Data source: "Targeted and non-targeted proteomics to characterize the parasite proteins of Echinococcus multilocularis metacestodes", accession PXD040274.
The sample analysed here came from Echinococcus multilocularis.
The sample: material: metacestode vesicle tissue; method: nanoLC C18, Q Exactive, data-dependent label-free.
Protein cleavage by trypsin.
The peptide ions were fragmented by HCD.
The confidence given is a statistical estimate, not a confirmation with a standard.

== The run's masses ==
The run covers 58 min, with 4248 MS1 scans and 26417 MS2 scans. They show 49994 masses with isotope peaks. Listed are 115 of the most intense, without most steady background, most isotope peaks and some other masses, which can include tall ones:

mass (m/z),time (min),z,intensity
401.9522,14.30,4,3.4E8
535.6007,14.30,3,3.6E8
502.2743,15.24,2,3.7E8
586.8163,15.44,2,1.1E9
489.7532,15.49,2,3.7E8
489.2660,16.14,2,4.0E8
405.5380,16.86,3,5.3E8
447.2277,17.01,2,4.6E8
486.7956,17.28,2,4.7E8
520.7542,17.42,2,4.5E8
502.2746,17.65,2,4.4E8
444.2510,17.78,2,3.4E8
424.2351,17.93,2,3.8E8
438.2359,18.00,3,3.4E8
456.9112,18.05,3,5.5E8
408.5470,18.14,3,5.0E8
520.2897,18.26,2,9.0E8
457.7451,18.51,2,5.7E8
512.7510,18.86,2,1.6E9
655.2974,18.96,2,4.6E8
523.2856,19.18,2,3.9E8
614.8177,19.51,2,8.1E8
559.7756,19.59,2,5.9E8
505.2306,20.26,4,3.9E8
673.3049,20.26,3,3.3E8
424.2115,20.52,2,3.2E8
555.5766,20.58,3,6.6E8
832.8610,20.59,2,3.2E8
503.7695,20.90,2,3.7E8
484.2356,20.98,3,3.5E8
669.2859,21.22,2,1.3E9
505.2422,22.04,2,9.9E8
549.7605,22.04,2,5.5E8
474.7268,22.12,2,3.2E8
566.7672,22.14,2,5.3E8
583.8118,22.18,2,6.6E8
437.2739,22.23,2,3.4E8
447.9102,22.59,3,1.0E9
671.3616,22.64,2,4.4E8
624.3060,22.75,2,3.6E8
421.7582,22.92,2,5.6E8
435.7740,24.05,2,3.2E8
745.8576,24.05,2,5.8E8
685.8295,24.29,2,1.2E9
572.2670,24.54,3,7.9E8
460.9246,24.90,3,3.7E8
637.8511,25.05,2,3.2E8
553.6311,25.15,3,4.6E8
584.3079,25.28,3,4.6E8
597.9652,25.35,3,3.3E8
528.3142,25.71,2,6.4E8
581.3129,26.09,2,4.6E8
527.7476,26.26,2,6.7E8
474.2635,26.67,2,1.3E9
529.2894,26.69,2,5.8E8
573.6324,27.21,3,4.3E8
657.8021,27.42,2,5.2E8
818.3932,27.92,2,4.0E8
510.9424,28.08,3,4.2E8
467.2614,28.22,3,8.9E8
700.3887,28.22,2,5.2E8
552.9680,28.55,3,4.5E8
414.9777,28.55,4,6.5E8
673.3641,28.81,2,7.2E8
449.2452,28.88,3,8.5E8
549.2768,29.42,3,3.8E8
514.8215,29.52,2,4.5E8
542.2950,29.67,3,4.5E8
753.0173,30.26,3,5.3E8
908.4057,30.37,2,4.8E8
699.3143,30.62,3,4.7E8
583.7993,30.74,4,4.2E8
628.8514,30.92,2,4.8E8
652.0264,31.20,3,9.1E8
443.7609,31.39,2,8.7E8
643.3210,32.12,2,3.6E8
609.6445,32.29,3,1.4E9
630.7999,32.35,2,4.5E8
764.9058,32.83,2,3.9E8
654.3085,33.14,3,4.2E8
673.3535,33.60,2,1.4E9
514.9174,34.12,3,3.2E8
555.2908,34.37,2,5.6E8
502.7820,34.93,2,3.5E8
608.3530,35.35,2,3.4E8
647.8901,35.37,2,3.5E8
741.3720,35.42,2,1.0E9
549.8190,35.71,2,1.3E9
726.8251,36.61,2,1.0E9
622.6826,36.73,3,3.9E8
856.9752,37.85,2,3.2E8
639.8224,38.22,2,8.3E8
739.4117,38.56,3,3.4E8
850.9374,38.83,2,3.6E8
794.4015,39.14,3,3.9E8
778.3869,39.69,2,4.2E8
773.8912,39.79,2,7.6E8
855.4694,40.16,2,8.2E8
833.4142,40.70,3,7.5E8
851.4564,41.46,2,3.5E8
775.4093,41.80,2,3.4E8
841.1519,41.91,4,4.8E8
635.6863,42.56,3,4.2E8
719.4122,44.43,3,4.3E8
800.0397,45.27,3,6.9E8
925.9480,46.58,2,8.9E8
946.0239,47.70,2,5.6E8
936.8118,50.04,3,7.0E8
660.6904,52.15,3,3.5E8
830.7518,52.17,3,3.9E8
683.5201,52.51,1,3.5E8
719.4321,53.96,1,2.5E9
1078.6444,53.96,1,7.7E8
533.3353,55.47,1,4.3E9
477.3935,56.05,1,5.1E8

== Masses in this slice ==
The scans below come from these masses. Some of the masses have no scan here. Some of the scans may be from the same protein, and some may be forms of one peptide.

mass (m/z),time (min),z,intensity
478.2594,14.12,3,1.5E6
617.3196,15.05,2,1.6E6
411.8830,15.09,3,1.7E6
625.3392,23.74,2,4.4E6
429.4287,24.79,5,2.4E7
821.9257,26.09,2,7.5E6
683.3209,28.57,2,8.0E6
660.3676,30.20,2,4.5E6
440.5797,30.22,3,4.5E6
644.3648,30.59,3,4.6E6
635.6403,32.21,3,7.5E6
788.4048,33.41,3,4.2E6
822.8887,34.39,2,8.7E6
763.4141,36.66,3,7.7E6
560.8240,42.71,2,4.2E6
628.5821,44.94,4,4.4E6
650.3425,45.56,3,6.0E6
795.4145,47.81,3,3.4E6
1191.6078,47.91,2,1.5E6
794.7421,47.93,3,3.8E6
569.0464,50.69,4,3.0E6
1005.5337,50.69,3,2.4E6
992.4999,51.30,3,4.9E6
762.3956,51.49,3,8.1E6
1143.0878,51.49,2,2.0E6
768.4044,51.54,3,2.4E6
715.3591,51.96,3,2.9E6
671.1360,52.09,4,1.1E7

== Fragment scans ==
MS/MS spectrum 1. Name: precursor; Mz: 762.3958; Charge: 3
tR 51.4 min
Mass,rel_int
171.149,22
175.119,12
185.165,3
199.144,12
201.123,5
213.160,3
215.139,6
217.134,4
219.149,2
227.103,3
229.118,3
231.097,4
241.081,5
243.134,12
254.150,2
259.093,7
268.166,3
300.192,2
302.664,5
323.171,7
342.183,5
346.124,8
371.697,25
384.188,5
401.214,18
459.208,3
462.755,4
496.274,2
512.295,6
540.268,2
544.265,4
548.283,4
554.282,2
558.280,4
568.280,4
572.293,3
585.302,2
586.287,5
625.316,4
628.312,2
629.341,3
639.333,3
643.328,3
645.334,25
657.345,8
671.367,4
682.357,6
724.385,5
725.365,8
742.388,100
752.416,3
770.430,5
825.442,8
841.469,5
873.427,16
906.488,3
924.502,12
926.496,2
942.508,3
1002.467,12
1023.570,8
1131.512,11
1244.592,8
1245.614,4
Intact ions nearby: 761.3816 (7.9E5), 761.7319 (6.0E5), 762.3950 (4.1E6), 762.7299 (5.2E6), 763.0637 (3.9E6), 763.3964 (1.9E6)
Likeliest peptide: VVTEDILATVLEEMPPFPER 99%
Interpreted peaks: a2 (171.149), y1 (175.119), int. VL-CO (185.165), b2 (199.144), int. VT (201.123), int. VL (213.160), int. LE-CO (215.139), int. PE (227.103), int. DI (229.118), int. TE (231.097), int. EE-H2O (241.081), int. LE (243.134), int. EE (259.093), b3 (300.192), y5²⁺ (323.171), int. PPF (342.183), int. TED (346.124), y6²⁺ (371.697), y3-NH3 (384.188), y3 (401.214), int. TEDI (459.208), b5 (544.265), y4 (548.283), int. PPFPE (568.280), y5-NH3 (628.312), b6-H2O (639.333), y5 (645.334), b6 (657.345), y6-NH3 (725.365), y6 (742.388), b7-H2O (752.416), b7 (770.430), b8 (841.469), y7 (873.427), b9-H2O (924.502), b9 (942.508), y8 (1002.467), b10-H2O (1023.570), y9 (1131.512), y10 (1244.592)

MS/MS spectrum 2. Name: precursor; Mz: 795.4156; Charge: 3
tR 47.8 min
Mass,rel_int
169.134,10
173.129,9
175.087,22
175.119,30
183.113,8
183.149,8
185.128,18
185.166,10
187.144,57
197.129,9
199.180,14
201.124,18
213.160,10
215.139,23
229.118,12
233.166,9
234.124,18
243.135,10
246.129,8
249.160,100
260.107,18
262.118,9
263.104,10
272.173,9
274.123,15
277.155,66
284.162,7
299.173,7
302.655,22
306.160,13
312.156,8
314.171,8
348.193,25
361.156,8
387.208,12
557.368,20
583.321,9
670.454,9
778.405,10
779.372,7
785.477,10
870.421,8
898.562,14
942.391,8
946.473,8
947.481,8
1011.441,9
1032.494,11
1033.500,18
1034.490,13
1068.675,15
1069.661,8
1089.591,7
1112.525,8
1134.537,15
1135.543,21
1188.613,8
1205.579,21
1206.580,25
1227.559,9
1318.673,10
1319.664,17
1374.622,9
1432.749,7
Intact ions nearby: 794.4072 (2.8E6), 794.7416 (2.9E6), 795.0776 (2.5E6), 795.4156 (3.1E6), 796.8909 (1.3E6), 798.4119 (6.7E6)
Likeliest peptide: YLALESLC[+57.0215]LLATSEFSHEAVK with an M+3 precursor 90%
Interpreted peaks: a2 (249.160), b2 (277.155), int. ALE (314.171), b3 (348.193), int. SLC[+57.0215] (361.156), int. LC[+57.0215]L (387.208), y5 (583.321), y8 (946.473), y8 M+1 (947.481), y9 (1033.500), y10 (1134.537), y10 M+1 (1135.543), y11 (1205.579), y11 M+1 (1206.580), y12 (1318.673)

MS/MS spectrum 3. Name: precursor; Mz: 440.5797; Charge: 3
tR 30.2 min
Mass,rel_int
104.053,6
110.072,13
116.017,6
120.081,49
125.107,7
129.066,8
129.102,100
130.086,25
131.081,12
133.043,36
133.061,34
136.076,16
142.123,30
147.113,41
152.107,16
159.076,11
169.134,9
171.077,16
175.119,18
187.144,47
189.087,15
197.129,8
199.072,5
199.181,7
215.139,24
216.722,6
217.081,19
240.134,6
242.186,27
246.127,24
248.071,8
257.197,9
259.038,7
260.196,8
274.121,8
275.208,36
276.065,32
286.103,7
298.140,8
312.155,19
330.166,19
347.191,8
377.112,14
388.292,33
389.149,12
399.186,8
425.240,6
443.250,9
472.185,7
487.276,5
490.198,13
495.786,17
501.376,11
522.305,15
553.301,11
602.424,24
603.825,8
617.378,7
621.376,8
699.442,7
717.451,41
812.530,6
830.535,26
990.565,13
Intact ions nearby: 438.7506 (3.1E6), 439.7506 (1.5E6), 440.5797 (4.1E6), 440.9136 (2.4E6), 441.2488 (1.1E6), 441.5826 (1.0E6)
Likeliest peptide: LTDC[+57.0215]LDTILKK 99%
Interpreted peaks: y1-H2O (129.102), y1-NH3 (130.086), immonium C(cam) (133.043), y1 (147.113), a2 (187.144), b2-H2O (197.129), b2 (215.139), y2-H2O (257.197), y2 (275.208), b3-H2O (312.155), b3 (330.166), int. TDC[+57.0215] (377.112), y3 (388.292), int. DC[+57.0215]L (389.149), int. LDTI (443.250), b4-H2O (472.185), y8-NH3²⁺ (487.276), b4 (490.198), y8²⁺ (495.786), y4 (501.376), y9²⁺ (553.301), y5 (602.424), y10²⁺ (603.825), y6-H2O (699.442), y6 (717.451), y7-H2O (812.530), y7 (830.535), y8 (990.565)

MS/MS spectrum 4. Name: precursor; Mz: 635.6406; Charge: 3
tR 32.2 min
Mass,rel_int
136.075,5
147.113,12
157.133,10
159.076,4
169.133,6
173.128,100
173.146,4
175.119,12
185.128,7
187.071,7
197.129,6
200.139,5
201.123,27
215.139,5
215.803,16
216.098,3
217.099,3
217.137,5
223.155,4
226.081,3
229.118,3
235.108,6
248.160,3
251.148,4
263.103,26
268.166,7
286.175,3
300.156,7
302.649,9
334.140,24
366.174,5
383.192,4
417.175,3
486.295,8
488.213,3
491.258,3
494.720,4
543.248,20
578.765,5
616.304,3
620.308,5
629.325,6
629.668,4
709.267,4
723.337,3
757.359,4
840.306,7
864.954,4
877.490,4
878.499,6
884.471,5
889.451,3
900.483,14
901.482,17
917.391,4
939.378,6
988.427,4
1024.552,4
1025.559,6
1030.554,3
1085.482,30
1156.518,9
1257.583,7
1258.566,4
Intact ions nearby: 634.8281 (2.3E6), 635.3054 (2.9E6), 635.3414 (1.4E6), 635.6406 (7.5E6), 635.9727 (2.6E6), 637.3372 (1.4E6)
Likeliest peptide: TVFDALTAPAC[+57.0215]HENMVK with an M+1 precursor 99%
Interpreted peaks: y1 (147.113), int. AL-CO (157.133), int. DA-CO (159.076), a2 (173.128), int. AL (185.128), int. DA (187.071), int. LT-H2O (197.129), b2 (201.123), int. LT (215.139), int. FD-CO (235.108), int. FD (263.103), int. ALT-H2O (268.166), int. ALT (286.175), int. DAL (300.156), int. FDA (334.140), y4 (491.258), y8²⁺ (494.720), y9²⁺ (543.248), y10²⁺ (578.765), y5 (620.308), b6-H2O (629.325), int. PAC[+57.0215]HEN (709.267), y6 (757.359), y7 (917.391), y8 (988.427), y9 (1085.482), y10 (1156.518), y11 (1257.583)

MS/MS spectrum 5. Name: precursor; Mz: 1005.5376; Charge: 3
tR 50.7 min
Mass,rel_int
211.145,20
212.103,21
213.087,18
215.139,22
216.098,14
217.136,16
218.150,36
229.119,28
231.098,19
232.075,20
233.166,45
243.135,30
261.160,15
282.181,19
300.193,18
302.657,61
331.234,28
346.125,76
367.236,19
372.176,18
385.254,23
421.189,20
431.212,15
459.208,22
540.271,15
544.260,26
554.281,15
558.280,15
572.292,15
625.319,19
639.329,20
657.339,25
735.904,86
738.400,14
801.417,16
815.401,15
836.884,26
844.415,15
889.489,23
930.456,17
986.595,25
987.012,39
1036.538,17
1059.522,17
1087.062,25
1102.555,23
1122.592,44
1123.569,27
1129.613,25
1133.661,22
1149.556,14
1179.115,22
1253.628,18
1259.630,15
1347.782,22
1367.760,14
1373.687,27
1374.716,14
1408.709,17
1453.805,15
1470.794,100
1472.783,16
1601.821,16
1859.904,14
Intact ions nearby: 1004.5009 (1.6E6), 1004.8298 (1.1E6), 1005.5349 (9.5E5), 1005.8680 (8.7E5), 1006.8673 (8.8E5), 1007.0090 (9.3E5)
Likeliest peptide: VVTEDILATVLEEMPPFPERESSILAK with an M+1 precursor 99%
Interpreted peaks: y2 (218.150), b3-H2O (282.181), b3 (300.193), y3 (331.234), int. TED (346.125), int. LEE (372.176), int. TEDI (459.208), b5 (544.260), b6-H2O (639.329), b6 (657.339), y13²⁺ (735.904), y14²⁺ (801.417), y16²⁺ (930.456), y17²⁺ (987.012), y18²⁺ (1036.538), y19²⁺ (1087.062), y20²⁺ (1122.592), y10 (1129.613), y21²⁺ (1179.115), y13 (1470.794), y14 (1601.821), y16 (1859.904)

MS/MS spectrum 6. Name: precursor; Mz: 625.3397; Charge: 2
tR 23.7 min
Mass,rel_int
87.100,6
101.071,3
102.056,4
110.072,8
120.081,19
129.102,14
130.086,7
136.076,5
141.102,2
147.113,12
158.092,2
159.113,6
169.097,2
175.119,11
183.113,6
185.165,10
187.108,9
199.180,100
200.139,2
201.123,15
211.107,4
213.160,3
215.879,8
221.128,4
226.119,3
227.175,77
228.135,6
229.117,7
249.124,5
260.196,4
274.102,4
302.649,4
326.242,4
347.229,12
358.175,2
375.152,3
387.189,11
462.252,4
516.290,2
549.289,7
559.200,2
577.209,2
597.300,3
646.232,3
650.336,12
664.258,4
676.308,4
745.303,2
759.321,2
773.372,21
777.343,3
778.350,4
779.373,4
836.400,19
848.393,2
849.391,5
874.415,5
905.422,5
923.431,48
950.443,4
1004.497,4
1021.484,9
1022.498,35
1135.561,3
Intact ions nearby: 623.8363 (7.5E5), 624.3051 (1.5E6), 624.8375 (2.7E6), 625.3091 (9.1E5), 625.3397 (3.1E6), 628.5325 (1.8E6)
Likeliest peptide: LLVSGETSDSIK with an M+1 precursor 99%
Interpreted peaks: immonium E (102.056), y1-H2O (129.102), y1-NH3 (130.086), y1 (147.113), int. VS-CO (159.113), int. VS-H2O (169.097), int. SI-H2O (183.113), int. LV-CO (185.165), int. VS (187.108), a2 (199.180), int. SI (201.123), int. LV (213.160), b2 (227.175), y2 (260.196), int. SGE (274.102), b3 (326.242), y3 (347.229), int. SGET (375.152), y4 (462.252), y5 (549.289), y6 (650.336), y7 (779.373), y8 (836.400), y9-H2O (905.422), y9 (923.431), y10-H2O (1004.497), y10 (1022.498)

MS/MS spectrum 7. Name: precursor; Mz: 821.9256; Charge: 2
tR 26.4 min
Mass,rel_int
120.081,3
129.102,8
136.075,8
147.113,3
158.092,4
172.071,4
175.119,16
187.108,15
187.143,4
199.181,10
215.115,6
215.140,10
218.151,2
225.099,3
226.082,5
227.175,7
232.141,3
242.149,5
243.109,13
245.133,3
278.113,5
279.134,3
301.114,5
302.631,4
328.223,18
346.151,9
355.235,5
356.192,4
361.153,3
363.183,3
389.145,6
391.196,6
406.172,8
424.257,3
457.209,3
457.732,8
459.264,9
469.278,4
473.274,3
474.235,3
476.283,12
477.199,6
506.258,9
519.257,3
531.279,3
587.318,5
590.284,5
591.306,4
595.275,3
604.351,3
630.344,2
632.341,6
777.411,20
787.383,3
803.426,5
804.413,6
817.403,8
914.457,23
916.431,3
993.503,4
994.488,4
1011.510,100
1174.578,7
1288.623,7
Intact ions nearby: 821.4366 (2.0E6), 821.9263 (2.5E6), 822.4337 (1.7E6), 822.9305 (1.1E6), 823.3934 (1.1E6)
Likeliest peptide: LLQNYPPPEDTTVR 99%
Interpreted peaks: immonium Y (136.075), y1-NH3 (158.092), y1 (175.119), a2 (199.181), int. QN-CO (215.115), b2 (227.175), int. LQ (242.149), int. QN (243.109), int. NY (278.113), b3 (355.235), int. LQN (356.192), int. QNY (406.172), y8²⁺ (457.732), b4 (469.278), y4 (476.283), y9²⁺ (506.258), int. LQNY (519.257), y5 (591.306), b5 (632.341), y7 (817.403), y8 (914.457), y9-H2O (993.503), y9-NH3 (994.488), y9 (1011.510), y10 (1174.578), y11 (1288.623)

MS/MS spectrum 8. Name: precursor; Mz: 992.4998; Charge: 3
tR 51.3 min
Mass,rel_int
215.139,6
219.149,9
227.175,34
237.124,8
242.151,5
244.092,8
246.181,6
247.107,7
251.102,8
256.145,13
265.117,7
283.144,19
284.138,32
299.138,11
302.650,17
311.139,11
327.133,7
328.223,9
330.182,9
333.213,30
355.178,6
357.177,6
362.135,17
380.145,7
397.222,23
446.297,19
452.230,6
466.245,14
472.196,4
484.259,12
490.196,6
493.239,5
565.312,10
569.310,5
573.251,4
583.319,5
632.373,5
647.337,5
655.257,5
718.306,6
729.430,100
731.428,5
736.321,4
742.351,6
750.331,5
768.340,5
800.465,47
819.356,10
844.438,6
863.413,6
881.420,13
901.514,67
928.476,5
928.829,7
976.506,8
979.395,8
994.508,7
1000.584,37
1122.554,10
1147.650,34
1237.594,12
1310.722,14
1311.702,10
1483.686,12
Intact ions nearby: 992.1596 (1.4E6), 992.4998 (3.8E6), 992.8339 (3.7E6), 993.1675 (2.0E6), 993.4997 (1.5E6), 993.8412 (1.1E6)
Likeliest peptide: LITSSYTDLQDYTYYFVTAPWLSVK with an M+1 precursor 99%
Interpreted peaks: y4-NH3²⁺ (215.139), b2 (227.175), int. YT-CO (237.124), int. LQ (242.151), int. QD (244.092), y2 (246.181), int. YT-H2O (247.107), int. SY (251.102), int. PW-CO (256.145), int. YT (265.117), int. YF-CO (283.144), int. PW (284.138), int. YY-CO (299.138), int. YF (311.139), int. YY (327.133), b3 (328.223), y3 (333.213), int. APW (355.178), int. DLQ (357.177), int. YTD-H2O (362.135), int. YTD (380.145), int. PWL (397.222), y4 (446.297), int. PWLS (484.259), int. PWLSV (583.319), y5 (632.373), b6-H2O (647.337), y6 (729.430), y7 (800.465), b8-H2O (863.413), b8 (881.420), y8 (901.514), b9-H2O (976.506), b9 (994.508), y9 (1000.584), y10 (1147.650), b11 (1237.594), y11 (1310.722), b13-H2O (1483.686)

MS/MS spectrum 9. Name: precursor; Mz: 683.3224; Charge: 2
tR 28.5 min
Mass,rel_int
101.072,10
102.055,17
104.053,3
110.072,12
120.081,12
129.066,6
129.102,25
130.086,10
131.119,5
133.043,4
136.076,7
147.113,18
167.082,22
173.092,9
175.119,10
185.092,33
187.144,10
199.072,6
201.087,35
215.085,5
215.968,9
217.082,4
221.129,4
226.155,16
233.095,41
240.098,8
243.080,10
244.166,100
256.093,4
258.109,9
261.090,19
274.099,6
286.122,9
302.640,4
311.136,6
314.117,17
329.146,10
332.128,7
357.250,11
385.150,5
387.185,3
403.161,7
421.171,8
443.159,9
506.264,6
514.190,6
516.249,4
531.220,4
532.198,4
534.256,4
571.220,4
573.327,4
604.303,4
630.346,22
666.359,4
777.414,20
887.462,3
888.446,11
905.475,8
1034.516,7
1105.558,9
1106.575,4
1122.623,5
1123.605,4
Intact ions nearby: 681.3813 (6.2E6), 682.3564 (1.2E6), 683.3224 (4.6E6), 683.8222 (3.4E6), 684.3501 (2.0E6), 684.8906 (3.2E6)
Likeliest peptide: EMAEQFGSEIPK 99%
Interpreted peaks: immonium Q (101.072), a1 (102.055), immonium M (104.053), immonium F (120.081), y1-H2O (129.102), y1-NH3 (130.086), y1 (147.113), int. AE-CO (173.092), int. SE-H2O (199.072), int. AE (201.087), int. SE (217.082), y2-H2O (226.155), a2 (233.095), int. EQ-H2O (240.098), b2-H2O (243.080), y2 (244.166), int. EQ (258.109), b2 (261.090), int. AEQ-H2O (311.136), b3-H2O (314.117), int. AEQ (329.146), b3 (332.128), y3 (357.250), int. GSEI (387.185), int. FGSE (421.171), b4-H2O (443.159), b5-H2O (571.220), y5 (573.327), y6 (630.346), y7 (777.414), y8-H2O (887.462), y8-NH3 (888.446), y8 (905.475), y9 (1034.516), y10 (1105.558)

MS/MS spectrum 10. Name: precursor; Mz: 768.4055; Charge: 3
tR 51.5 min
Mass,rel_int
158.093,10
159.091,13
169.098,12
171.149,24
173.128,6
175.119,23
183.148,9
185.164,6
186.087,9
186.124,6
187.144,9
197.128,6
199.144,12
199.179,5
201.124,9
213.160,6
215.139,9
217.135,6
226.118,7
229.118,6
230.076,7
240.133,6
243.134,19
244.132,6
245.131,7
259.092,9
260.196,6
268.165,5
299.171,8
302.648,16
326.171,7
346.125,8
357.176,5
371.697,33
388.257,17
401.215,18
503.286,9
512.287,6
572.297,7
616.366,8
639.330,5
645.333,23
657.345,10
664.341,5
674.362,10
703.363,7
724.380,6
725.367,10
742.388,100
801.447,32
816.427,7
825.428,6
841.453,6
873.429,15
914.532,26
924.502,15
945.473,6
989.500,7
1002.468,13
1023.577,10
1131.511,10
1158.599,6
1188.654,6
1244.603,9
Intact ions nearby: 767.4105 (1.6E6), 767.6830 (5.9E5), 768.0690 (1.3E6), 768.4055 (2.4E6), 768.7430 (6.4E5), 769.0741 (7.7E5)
Likeliest peptide: VVTEDILATVLEEM[+15.9949]PPFPER with an M+2 precursor 90%
Interpreted peaks: y1-NH3 (158.093), a2 (171.149), int. VT-CO (173.128), y1 (175.119), int. VL-CO (185.164), b2 (199.144), int. VT (201.124), int. VL (213.160), int. LE-CO (215.139), int. DI (229.118), int. LE (243.134), int. EE (259.092), int. TED (346.125), y6²⁺ (371.697), y3 (401.215), b6-H2O (639.330), y5 (645.333), b6 (657.345), y6-H2O (724.380), y6-NH3 (725.367), y6 (742.388), y7-CH4SO (825.428), b9-H2O (924.502), b10-H2O (1023.577)

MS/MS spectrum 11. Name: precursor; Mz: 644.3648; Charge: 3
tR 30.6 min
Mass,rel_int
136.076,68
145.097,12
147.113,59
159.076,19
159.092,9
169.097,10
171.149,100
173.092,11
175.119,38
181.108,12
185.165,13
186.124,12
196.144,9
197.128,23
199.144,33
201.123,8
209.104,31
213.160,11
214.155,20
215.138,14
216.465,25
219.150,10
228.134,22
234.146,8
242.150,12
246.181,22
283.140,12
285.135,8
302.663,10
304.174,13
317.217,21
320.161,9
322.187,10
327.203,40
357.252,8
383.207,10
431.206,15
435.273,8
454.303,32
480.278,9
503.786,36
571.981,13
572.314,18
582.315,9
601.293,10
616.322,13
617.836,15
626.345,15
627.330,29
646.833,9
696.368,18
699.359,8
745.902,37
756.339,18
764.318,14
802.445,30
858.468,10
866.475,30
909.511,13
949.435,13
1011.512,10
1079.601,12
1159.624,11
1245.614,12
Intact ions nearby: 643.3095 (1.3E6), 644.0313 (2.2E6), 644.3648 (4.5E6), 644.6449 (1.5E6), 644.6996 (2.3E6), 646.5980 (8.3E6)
Likeliest peptide: VVQIVVNREDVQAYAVK with an M+1 precursor 99%
Interpreted peaks: immonium Y (136.076), y1 (147.113), a2 (171.149), int. IV-CO (185.165), b2 (199.144), int. IV (213.160), int. QI-CO (214.155), int. VQ (228.134), int. QI (242.150), y2 (246.181), y3 (317.217), b3 (327.203), y4 (480.278), y11²⁺ (646.833), y12²⁺ (696.368), y13²⁺ (745.902), y14²⁺ (802.445), y15²⁺ (866.475)

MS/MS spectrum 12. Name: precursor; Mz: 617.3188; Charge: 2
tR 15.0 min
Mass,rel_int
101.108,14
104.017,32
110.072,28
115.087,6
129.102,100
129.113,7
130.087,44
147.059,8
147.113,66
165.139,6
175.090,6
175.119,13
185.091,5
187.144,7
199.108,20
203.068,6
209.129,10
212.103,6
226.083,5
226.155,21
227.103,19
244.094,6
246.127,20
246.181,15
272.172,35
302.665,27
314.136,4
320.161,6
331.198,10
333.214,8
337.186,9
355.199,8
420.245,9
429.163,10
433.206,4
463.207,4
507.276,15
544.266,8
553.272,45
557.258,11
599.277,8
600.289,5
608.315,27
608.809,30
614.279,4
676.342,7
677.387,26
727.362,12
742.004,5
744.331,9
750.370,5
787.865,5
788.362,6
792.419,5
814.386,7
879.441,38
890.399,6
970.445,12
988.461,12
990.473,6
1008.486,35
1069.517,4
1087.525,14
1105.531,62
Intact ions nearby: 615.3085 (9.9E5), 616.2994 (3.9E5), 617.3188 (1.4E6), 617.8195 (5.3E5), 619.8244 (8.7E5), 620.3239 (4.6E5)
Likeliest peptide: KPESDGLSSSVK 99%
Interpreted peaks: a1 (101.108), y1-H2O (129.102), y1-NH3 (130.087), y1 (147.113), int. PE-CO (199.108), int. SD (203.068), b2-NH3 (209.129), b2 (226.155), int. PE (227.103), y2 (246.181), int. PES (314.136), y3 (333.214), b3-H2O (337.186), b3 (355.199), y4 (420.245), int. PESD (429.163), y5 (507.276), b11²⁺ (544.266), y11²⁺ (553.272), b5 (557.258), p-H2O²⁺ (608.315), p-NH3²⁺ (608.809), b6 (614.279), y7 (677.387), b7 (727.362), y8 (792.419), b8 (814.386), y9 (879.441), b10-H2O (970.445), b10 (988.461), y10-H2O (990.473), y10 (1008.486), b11-H2O (1069.517), b11 (1087.525), y11 (1105.531)

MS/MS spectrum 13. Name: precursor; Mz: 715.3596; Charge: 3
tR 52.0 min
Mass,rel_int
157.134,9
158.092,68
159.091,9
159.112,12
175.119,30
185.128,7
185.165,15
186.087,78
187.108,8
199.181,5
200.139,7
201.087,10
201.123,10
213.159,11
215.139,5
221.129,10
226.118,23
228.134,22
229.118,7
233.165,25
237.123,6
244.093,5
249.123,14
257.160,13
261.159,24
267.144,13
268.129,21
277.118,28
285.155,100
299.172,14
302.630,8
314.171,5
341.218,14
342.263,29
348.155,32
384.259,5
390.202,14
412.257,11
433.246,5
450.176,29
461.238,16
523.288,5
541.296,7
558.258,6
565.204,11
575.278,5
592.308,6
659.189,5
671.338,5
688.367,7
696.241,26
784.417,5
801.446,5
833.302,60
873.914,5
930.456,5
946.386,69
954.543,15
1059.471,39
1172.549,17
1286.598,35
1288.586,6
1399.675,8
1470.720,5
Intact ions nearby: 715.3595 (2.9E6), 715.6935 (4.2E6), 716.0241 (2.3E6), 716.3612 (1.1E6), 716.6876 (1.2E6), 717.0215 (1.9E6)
Likeliest peptide: NAVLFEAINLIIHMDC[+57.0215]DR 99%
Interpreted peaks: int. AI-CO (157.134), a2 (158.092), y1 (175.119), int. AI (185.128), int. VL-CO (185.165), b2 (186.087), int. IN-CO (200.139), int. EA (201.087), int. VL (213.159), int. IN (228.134), int. LF-CO (233.165), int. FE-CO (249.123), a3 (257.160), int. LF (261.159), b3-H2O (267.144), b3-NH3 (268.129), int. FE (277.118), b3 (285.155), int. AIN (299.172), int. EAI (314.171), int. INL (341.218), int. FEA (348.155), int. LFE (390.202), int. AINL (412.257), y3 (450.176), int. LFEA (461.238), y4 (565.204), y5 (696.241), y6 (833.302), y14²⁺ (873.914), y15²⁺ (930.456), y7 (946.386), y8 (1059.471), y9 (1172.549), y10 (1286.598), y11 (1399.675), y12 (1470.720)

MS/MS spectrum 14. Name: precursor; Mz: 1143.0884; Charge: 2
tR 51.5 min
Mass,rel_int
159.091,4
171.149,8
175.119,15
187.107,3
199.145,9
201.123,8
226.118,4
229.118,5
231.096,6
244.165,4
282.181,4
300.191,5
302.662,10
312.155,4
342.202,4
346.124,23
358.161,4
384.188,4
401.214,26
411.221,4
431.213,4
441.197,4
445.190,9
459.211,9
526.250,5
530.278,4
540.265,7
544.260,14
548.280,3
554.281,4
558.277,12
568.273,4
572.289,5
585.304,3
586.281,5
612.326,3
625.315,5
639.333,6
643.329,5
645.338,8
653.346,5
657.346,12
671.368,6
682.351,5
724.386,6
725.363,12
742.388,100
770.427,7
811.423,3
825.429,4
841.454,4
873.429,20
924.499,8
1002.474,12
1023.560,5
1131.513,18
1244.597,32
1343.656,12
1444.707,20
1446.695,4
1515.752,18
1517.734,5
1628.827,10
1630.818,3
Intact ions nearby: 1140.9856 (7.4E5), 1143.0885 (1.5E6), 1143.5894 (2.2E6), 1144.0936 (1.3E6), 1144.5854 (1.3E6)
The same neutral mass as scan 1, in a different charge state and at about the same time. Recurring here: that scan's y3, y4, y5, y6, y7, y8, y9 and y10.
Likeliest peptide: VVTEDILATVLEEMPPFPER 99%
Interpreted peaks: a2 (171.149), y1 (175.119), b2 (199.145), int. VT (201.123), int. DI (229.118), int. TE (231.096), b3-H2O (282.181), b3 (300.191), int. DIL (342.202), int. TED (346.124), int. EDI (358.161), y3-NH3 (384.188), y3 (401.214), b4-H2O (411.221), int. VTED (445.190), int. TEDI (459.211), b5-H2O (526.250), y4-H2O (530.278), b5 (544.260), y4 (548.280), int. PPFPE (568.273), b6-H2O (639.333), y5 (645.338), b6 (657.346), y6-H2O (724.386), y6-NH3 (725.363), y6 (742.388), b7 (770.427), b8 (841.454), y7 (873.429), b9-H2O (924.499), y8 (1002.474), b10-H2O (1023.560), y9 (1131.513), y10 (1244.597), y11 (1343.656), y12 (1444.707), y13 (1515.752), y14 (1628.827)

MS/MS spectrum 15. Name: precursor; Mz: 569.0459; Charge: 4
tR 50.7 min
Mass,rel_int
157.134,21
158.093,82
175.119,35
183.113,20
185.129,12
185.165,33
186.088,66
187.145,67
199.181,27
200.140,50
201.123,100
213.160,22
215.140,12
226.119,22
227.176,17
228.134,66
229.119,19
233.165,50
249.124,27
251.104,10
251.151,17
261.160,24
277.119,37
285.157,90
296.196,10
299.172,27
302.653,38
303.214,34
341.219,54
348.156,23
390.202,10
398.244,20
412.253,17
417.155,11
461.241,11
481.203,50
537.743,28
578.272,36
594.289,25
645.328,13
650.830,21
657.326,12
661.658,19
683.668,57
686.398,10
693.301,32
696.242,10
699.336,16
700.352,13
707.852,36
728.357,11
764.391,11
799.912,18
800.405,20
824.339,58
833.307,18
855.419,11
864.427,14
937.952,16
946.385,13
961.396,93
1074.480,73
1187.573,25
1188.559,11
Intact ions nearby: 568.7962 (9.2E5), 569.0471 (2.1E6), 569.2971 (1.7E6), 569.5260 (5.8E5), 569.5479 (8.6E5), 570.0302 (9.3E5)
Likeliest peptide: NAVLFEAINLIIHMDC[+57.0215]DRK with an M+1 precursor 99%
Interpreted peaks: int. AI-CO (157.134), a2 (158.093), int. AI (185.129), int. VL-CO (185.165), b2 (186.088), int. LI-CO (199.181), int. IN-CO (200.140), int. VL (213.160), int. LI (227.176), int. IN (228.134), int. LF-CO (233.165), int. FE-CO (249.124), int. IH (251.151), int. LF (261.160), int. FE (277.119), b3 (285.157), int. AIN (299.172), y2 (303.214), int. INL (341.219), int. FEA (348.156), int. LFE (390.202), b4 (398.244), int. AINL (412.253), int. LFEA (461.241), y7²⁺ (481.203), y8²⁺ (537.743), y4 (578.272), y9²⁺ (594.289), y10²⁺ (650.830), b6-NH3 (657.326), y5 (693.301), y11-NH3²⁺ (699.336), y11²⁺ (707.852), b7-NH3 (728.357), y12²⁺ (764.391), y13²⁺ (799.912), y6 (824.339), y14-H2O²⁺ (855.419), y14²⁺ (864.427), y15²⁺ (937.952), y7 (961.396), y8 (1074.480), y9 (1187.573)

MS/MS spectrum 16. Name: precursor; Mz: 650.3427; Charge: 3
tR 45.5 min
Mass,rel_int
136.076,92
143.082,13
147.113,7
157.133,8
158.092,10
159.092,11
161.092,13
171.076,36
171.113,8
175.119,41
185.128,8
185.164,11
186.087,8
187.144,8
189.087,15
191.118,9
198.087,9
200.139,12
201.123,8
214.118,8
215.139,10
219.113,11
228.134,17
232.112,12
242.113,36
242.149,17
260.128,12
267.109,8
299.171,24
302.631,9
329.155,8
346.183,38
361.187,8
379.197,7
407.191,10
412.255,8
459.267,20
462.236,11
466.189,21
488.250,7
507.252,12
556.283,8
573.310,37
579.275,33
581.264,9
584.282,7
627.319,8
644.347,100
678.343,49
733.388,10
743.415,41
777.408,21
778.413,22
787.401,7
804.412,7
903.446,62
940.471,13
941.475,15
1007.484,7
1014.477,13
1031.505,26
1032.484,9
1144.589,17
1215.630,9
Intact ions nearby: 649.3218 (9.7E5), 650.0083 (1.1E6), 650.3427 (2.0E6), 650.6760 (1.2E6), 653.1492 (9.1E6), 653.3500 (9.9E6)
Likeliest peptide: STAFVNLALQC[+57.0215]VANIGNR with an M+1 precursor 99%
Interpreted peaks: int. LA-CO (157.133), y1-NH3 (158.092), a2 (161.092), b2-H2O (171.076), int. VA (171.113), y1 (175.119), int. LA (185.128), int. AN (186.087), b2 (189.087), int. AF-CO (191.118), int. NL-CO (200.139), int. VN (214.118), int. AF (219.113), int. NL (228.134), b3-H2O (242.113), int. LQ (242.149), int. NLA (299.171), y3-NH3 (329.155), y3 (346.183), int. FVN (361.187), a4 (379.197), b4 (407.191), int. NLAL (412.255), y4 (459.267), b5-H2O (488.250), y5-NH3 (556.283), y5 (573.310), y6-NH3 (627.319), y6 (644.347), b7 (733.388), y7 (743.415), b8-NH3 (787.401), y8 (903.446), y9-NH3 (1014.477), y9 (1031.505), y10 (1144.589), y11 (1215.630)

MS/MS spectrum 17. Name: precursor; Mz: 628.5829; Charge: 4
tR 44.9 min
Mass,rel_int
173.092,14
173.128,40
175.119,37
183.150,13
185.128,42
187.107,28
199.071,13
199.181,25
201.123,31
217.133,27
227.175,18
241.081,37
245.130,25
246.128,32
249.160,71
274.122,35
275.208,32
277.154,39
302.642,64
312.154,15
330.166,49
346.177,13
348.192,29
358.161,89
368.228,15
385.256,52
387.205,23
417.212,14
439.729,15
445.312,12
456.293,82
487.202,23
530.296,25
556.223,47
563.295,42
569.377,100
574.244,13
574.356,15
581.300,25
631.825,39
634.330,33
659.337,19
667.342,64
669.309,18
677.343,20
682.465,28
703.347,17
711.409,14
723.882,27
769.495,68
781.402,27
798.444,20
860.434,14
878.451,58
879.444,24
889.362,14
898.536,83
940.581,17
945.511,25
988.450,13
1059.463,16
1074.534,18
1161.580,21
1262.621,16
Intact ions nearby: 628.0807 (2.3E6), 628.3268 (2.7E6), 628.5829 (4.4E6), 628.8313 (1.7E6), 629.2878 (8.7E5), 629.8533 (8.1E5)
Likeliest peptide: YLALESLC[+57.0215]LLATSEFSHEAVKK with an M+2 precursor 99%
Interpreted peaks: a2 (249.160), y2 (275.208), b2 (277.154), int. LES-H2O (312.154), int. LES (330.166), b3 (348.192), int. LC[+57.0215]L (387.205), y4 (445.312), y5 (574.356), y10²⁺ (581.300), y11²⁺ (631.825), b6-H2O (659.337), y12²⁺ (667.342), b6 (677.343), y6 (711.409), y13²⁺ (723.882), y7 (798.444), y15²⁺ (860.434), y8 (945.511), y10 (1161.580), y11 (1262.621)

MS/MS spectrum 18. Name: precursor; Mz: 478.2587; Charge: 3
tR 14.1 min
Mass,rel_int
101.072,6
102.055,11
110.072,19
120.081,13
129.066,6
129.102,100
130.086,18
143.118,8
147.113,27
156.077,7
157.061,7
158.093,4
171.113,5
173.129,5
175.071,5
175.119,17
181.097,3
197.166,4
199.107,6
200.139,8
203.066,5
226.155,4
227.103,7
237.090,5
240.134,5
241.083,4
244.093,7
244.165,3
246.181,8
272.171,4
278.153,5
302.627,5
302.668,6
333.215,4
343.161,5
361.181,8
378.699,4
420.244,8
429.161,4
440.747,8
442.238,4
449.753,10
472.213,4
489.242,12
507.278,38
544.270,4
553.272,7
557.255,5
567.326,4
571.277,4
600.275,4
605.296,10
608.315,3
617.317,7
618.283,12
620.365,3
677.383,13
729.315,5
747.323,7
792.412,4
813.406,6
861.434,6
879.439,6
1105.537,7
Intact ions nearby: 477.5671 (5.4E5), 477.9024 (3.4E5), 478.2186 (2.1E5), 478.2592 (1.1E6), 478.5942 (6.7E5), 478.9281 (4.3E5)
Relative to scan 12, this peptide measures about 199.13 Da heavier. The peaks in common include that scan's y3, y4, y5, y7, y8, y9, y11 and y11²⁺. Moved by the same mass: scan 12's b6 to 813.406 (b8 here).
Likeliest peptide: AKKPESDGLSSSVK 99%
Interpreted peaks: immonium E (102.055), y1-H2O (129.102), y1-NH3 (130.086), y1 (147.113), b2 (200.139), y2 (246.181), y3 (333.215), b7²⁺ (378.699), y4 (420.244), int. PESD (429.161), y5 (507.278), y11-H2O²⁺ (544.270), y11²⁺ (553.272), y12-H2O²⁺ (608.315), y12²⁺ (617.317), y6 (620.365), y7 (677.383), y8 (792.412), b8 (813.406), y9-H2O (861.434), y9 (879.439), y11 (1105.537)

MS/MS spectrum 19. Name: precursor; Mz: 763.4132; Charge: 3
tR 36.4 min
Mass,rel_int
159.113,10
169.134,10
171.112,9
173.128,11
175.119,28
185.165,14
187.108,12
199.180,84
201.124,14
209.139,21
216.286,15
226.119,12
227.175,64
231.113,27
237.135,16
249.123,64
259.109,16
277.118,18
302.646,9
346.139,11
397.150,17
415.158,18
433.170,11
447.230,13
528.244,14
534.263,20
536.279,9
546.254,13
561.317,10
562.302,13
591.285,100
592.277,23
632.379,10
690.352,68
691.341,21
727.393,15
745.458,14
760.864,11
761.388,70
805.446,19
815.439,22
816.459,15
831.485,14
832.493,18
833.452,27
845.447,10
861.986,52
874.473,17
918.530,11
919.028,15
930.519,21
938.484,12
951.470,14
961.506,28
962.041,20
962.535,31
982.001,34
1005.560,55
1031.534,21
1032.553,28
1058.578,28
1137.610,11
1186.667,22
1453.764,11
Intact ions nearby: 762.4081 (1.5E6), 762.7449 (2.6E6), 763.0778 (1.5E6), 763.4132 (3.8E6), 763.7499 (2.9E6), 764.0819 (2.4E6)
Likeliest peptide: LLVSGETSDSIKQNAALC[+57.0215]LLR 90%
Interpreted peaks: y1 (175.119), a2 (199.180), b2 (227.175), y4 (561.317), y15²⁺ (845.447), y8 (930.519), y17²⁺ (938.484), y18²⁺ (982.001), y19²⁺ (1031.534), y9 (1058.578), y10 (1186.667)

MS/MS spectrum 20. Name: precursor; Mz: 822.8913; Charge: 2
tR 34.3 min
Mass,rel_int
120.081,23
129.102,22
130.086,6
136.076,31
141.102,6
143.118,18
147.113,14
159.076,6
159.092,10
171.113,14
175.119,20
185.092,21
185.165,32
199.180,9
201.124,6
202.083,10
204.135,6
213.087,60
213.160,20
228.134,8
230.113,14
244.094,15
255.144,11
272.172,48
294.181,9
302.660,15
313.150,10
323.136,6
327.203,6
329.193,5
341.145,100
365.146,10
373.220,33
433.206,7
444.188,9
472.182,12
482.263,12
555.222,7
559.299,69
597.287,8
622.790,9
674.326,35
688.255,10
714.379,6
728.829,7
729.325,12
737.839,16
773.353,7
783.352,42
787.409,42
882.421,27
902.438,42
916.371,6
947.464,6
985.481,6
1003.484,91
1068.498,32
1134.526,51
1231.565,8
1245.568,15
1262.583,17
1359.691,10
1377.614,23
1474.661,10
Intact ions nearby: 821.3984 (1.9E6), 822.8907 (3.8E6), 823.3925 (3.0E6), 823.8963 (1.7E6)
Likeliest peptide: VAPDQMTDLDWTPR 99%
Interpreted peaks: a2 (143.118), immonium W (159.092), b2 (171.113), y1 (175.119), int. PD-CO (185.092), int. PD (213.087), int. DQ (244.094), y2-NH3 (255.144), y2 (272.172), int. PDQ (341.145), y3 (373.220), y4 (559.299), y10-H2O²⁺ (622.790), y5 (674.326), y12-H2O²⁺ (728.829), y12-NH3²⁺ (729.325), y12²⁺ (737.839), y13²⁺ (773.353), y6 (787.409), y7 (902.438), y8-H2O (985.481), y8 (1003.484), y9 (1134.526), y10-NH3 (1245.568), y10 (1262.583), y11 (1377.614), y12 (1474.661)

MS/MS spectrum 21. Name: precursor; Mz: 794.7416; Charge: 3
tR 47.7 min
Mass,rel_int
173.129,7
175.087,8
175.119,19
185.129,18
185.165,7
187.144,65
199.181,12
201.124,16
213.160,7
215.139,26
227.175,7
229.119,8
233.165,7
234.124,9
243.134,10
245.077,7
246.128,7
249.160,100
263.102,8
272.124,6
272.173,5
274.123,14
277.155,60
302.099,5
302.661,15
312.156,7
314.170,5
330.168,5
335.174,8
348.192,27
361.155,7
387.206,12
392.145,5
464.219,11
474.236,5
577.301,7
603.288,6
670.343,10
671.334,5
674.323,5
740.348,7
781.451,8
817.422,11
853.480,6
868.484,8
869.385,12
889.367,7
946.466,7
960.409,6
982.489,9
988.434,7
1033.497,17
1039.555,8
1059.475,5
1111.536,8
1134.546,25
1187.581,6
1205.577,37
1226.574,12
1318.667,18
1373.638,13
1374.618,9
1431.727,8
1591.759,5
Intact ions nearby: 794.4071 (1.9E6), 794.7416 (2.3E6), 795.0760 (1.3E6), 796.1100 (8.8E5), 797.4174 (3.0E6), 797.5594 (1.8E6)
Likeliest peptide: YLALESLC[+57.0215]LLATSEFSHEAVK with an M+1 precursor 99%
Interpreted peaks: int. SL-CO (173.129), int. LA (185.129), int. LL-CO (199.181), int. SL (201.124), int. LE-CO (215.139), int. LL (227.175), int. LE (243.134), int. LC[+57.0215]-CO (246.128), a2 (249.160), int. LC[+57.0215] (274.123), b2 (277.155), int. LES-H2O (312.156), int. ALE (314.170), int. LES (330.168), b3 (348.192), int. SLC[+57.0215] (361.155), int. LC[+57.0215]L (387.206), int. SLC[+57.0215]L (474.236), y11²⁺ (603.288), y6 (670.343), y7 (817.422), y8 (946.466), y9 (1033.497), y10 (1134.546), y11-H2O (1187.581), y11 (1205.577), y12 (1318.667), y13 (1431.727), y14 (1591.759)

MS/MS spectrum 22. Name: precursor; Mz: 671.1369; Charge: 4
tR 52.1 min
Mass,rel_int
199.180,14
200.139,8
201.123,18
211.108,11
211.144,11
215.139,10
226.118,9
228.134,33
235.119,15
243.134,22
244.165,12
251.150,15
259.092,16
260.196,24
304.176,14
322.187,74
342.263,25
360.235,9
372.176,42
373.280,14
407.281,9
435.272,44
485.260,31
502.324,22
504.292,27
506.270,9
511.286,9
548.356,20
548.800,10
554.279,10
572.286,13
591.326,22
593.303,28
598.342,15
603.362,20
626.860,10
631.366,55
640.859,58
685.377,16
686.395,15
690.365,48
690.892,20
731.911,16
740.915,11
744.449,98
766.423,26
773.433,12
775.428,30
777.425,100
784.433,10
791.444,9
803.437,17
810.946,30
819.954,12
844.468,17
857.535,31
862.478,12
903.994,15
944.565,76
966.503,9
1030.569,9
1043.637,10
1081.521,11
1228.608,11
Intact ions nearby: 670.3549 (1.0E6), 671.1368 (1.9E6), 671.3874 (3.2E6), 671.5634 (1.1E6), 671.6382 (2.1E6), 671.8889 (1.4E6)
Likeliest peptide: AIHLLNDPHLGVVTSAVSLIEELIK 99%
Interpreted peaks: int. VT (201.123), int. IE-CO (215.139), int. PH (235.119), int. IE (243.134), int. IH (251.150), int. EE (259.092), y2 (260.196), b3-H2O (304.176), b3 (322.187), int. IEE (372.176), y3 (373.280), b4 (435.272), int. LIEE (485.260), y4 (502.324), int. PHLGV (504.292), b9²⁺ (506.270), b5 (548.356), b11²⁺ (591.326), y17³⁺ (603.362), y5 (631.366), b12²⁺ (640.859), b14-H2O²⁺ (731.911), b14²⁺ (740.915), y6 (744.449), b15-H2O²⁺ (775.428), b7 (777.425), b15²⁺ (784.433), b16-H2O²⁺ (810.946), b16²⁺ (819.954), y7 (857.535), b18-H2O²⁺ (903.994), y8 (944.565), y9 (1043.637)
Probably mixed in: LNLTPILDKFEAVFDYITNDGRK (4+, m/z 671.36): b2 (228.134), y3 (360.235), y7 (803.437), y8 (966.503), y9 (1081.521)

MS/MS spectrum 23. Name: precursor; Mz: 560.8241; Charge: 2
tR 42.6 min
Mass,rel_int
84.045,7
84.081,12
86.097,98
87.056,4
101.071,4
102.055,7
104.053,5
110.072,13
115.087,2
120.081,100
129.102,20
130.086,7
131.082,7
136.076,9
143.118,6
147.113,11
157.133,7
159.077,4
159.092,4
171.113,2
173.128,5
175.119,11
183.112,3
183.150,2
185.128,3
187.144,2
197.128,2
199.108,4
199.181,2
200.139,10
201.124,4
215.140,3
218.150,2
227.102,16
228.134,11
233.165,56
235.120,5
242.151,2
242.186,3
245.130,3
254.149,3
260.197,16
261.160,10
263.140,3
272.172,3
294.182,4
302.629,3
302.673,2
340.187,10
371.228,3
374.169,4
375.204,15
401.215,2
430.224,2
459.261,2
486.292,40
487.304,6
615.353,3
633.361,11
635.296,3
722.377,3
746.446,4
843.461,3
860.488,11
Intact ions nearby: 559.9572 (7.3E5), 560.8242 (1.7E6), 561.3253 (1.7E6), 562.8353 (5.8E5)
Likeliest peptide: FINLFPELK 99%
Interpreted peaks: immonium E-H2O (84.045), immonium K-NH3 (84.081), immonium L/I (86.097), immonium N (87.056), immonium E (102.055), immonium F (120.081), y1-H2O (129.102), y1-NH3 (130.086), y1 (147.113), int. PE-CO (199.108), int. IN-CO (200.139), int. PE (227.102), int. IN (228.134), a2 (233.165), y2-H2O (242.186), int. FP (245.130), y2 (260.197), b2 (261.160), int. PEL (340.187), y3-H2O (371.228), int. FPE (374.169), b3 (375.204), y4 (486.292), y5-H2O (615.353), y5 (633.361), y6 (746.446), y7-NH3 (843.461), y7 (860.488)

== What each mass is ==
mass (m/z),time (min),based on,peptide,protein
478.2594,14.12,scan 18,AKKPESDGLSSSVK,AP-2 complex subunit alpha (A0A068YKU8)
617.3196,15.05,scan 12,KPESDGLSSSVK,AP-2 complex subunit alpha (A0A068YKU8)
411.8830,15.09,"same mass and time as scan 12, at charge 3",KPESDGLSSSVK,AP-2 complex subunit alpha (A0A068YKU8)
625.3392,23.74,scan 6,LLVSGETSDSIK with an M+1 precursor,AP-2 complex subunit alpha (A0A068YKU8)
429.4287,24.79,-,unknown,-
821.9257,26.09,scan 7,LLQNYPPPEDTTVR,AP-2 complex subunit alpha (A0A068YKU8)
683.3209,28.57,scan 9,EMAEQFGSEIPK,AP-2 complex subunit alpha (A0A068YKU8)
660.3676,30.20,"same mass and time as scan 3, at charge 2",LTDC[+57.0215]LDTILKK,AP-2 complex subunit alpha (A0A068YKU8)
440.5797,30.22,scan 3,LTDC[+57.0215]LDTILKK,AP-2 complex subunit alpha (A0A068YKU8)
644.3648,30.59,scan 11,VVQIVVNREDVQAYAVK with an M+1 precursor,AP-2 complex subunit alpha (A0A068YKU8)
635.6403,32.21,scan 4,TVFDALTAPAC[+57.0215]HENMVK with an M+1 precursor,AP-2 complex subunit alpha (A0A068YKU8)
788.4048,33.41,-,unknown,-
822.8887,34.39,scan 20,VAPDQMTDLDWTPR,AP-2 complex subunit alpha (A0A068YKU8)
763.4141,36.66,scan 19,LLVSGETSDSIKQNAALC[+57.0215]LLR,AP-2 complex subunit alpha (A0A068YKU8)
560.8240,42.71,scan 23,FINLFPELK,AP-2 complex subunit alpha (A0A068YKU8)
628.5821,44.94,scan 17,YLALESLC[+57.0215]LLATSEFSHEAVKK with an M+2 precursor,AP-2 complex subunit alpha (A0A068YKU8)
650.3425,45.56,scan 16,STAFVNLALQC[+57.0215]VANIGNR with an M+1 precursor,AP-2 complex subunit alpha (A0A068YKU8)
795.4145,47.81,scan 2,YLALESLC[+57.0215]LLATSEFSHEAVK with an M+3 precursor,AP-2 complex subunit alpha (A0A068YKU8)
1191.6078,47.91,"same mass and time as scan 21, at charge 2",YLALESLC[+57.0215]LLATSEFSHEAVK with an M+1 precursor,AP-2 complex subunit alpha (A0A068YKU8)
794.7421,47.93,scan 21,YLALESLC[+57.0215]LLATSEFSHEAVK with an M+1 precursor,AP-2 complex subunit alpha (A0A068YKU8)
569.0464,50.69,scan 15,NAVLFEAINLIIHMDC[+57.0215]DRK with an M+1 precursor,AP-2 complex subunit alpha (A0A068YKU8)
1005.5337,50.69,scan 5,VVTEDILATVLEEMPPFPERESSILAK with an M+1 precursor,AP-2 complex subunit alpha (A0A068YKU8)
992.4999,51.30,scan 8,LITSSYTDLQDYTYYFVTAPWLSVK with an M+1 precursor,AP-2 complex subunit alpha (A0A068YKU8)
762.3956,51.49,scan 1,VVTEDILATVLEEMPPFPER,AP-2 complex subunit alpha (A0A068YKU8)
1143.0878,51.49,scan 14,VVTEDILATVLEEMPPFPER,AP-2 complex subunit alpha (A0A068YKU8)
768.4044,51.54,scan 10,VVTEDILATVLEEM[+15.9949]PPFPER with an M+2 precursor,AP-2 complex subunit alpha (A0A068YKU8)
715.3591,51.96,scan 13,NAVLFEAINLIIHMDC[+57.0215]DR,AP-2 complex subunit alpha (A0A068YKU8)
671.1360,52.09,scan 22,AIHLLNDPHLGVVTSAVSLIEELIK,AP-2 complex subunit alpha (A0A068YKU8)

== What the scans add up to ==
- Scans 1, 2, 3, 4, 5, 6, 7, 8, 9, 10, 11, 12, 13, 14, 15, 16, 17, 18, 19, 20, 21, 22 and 23: 20 peptides of AP-2 complex subunit alpha (EmuJ_001050200, A0A068YKU8). These scans cover residues 123-173, 177-215, 235-259, 263-276, 279-289, 306-324, 346-367, 464-497, 547-555, 588-614 and 617-630 of its 961 residues.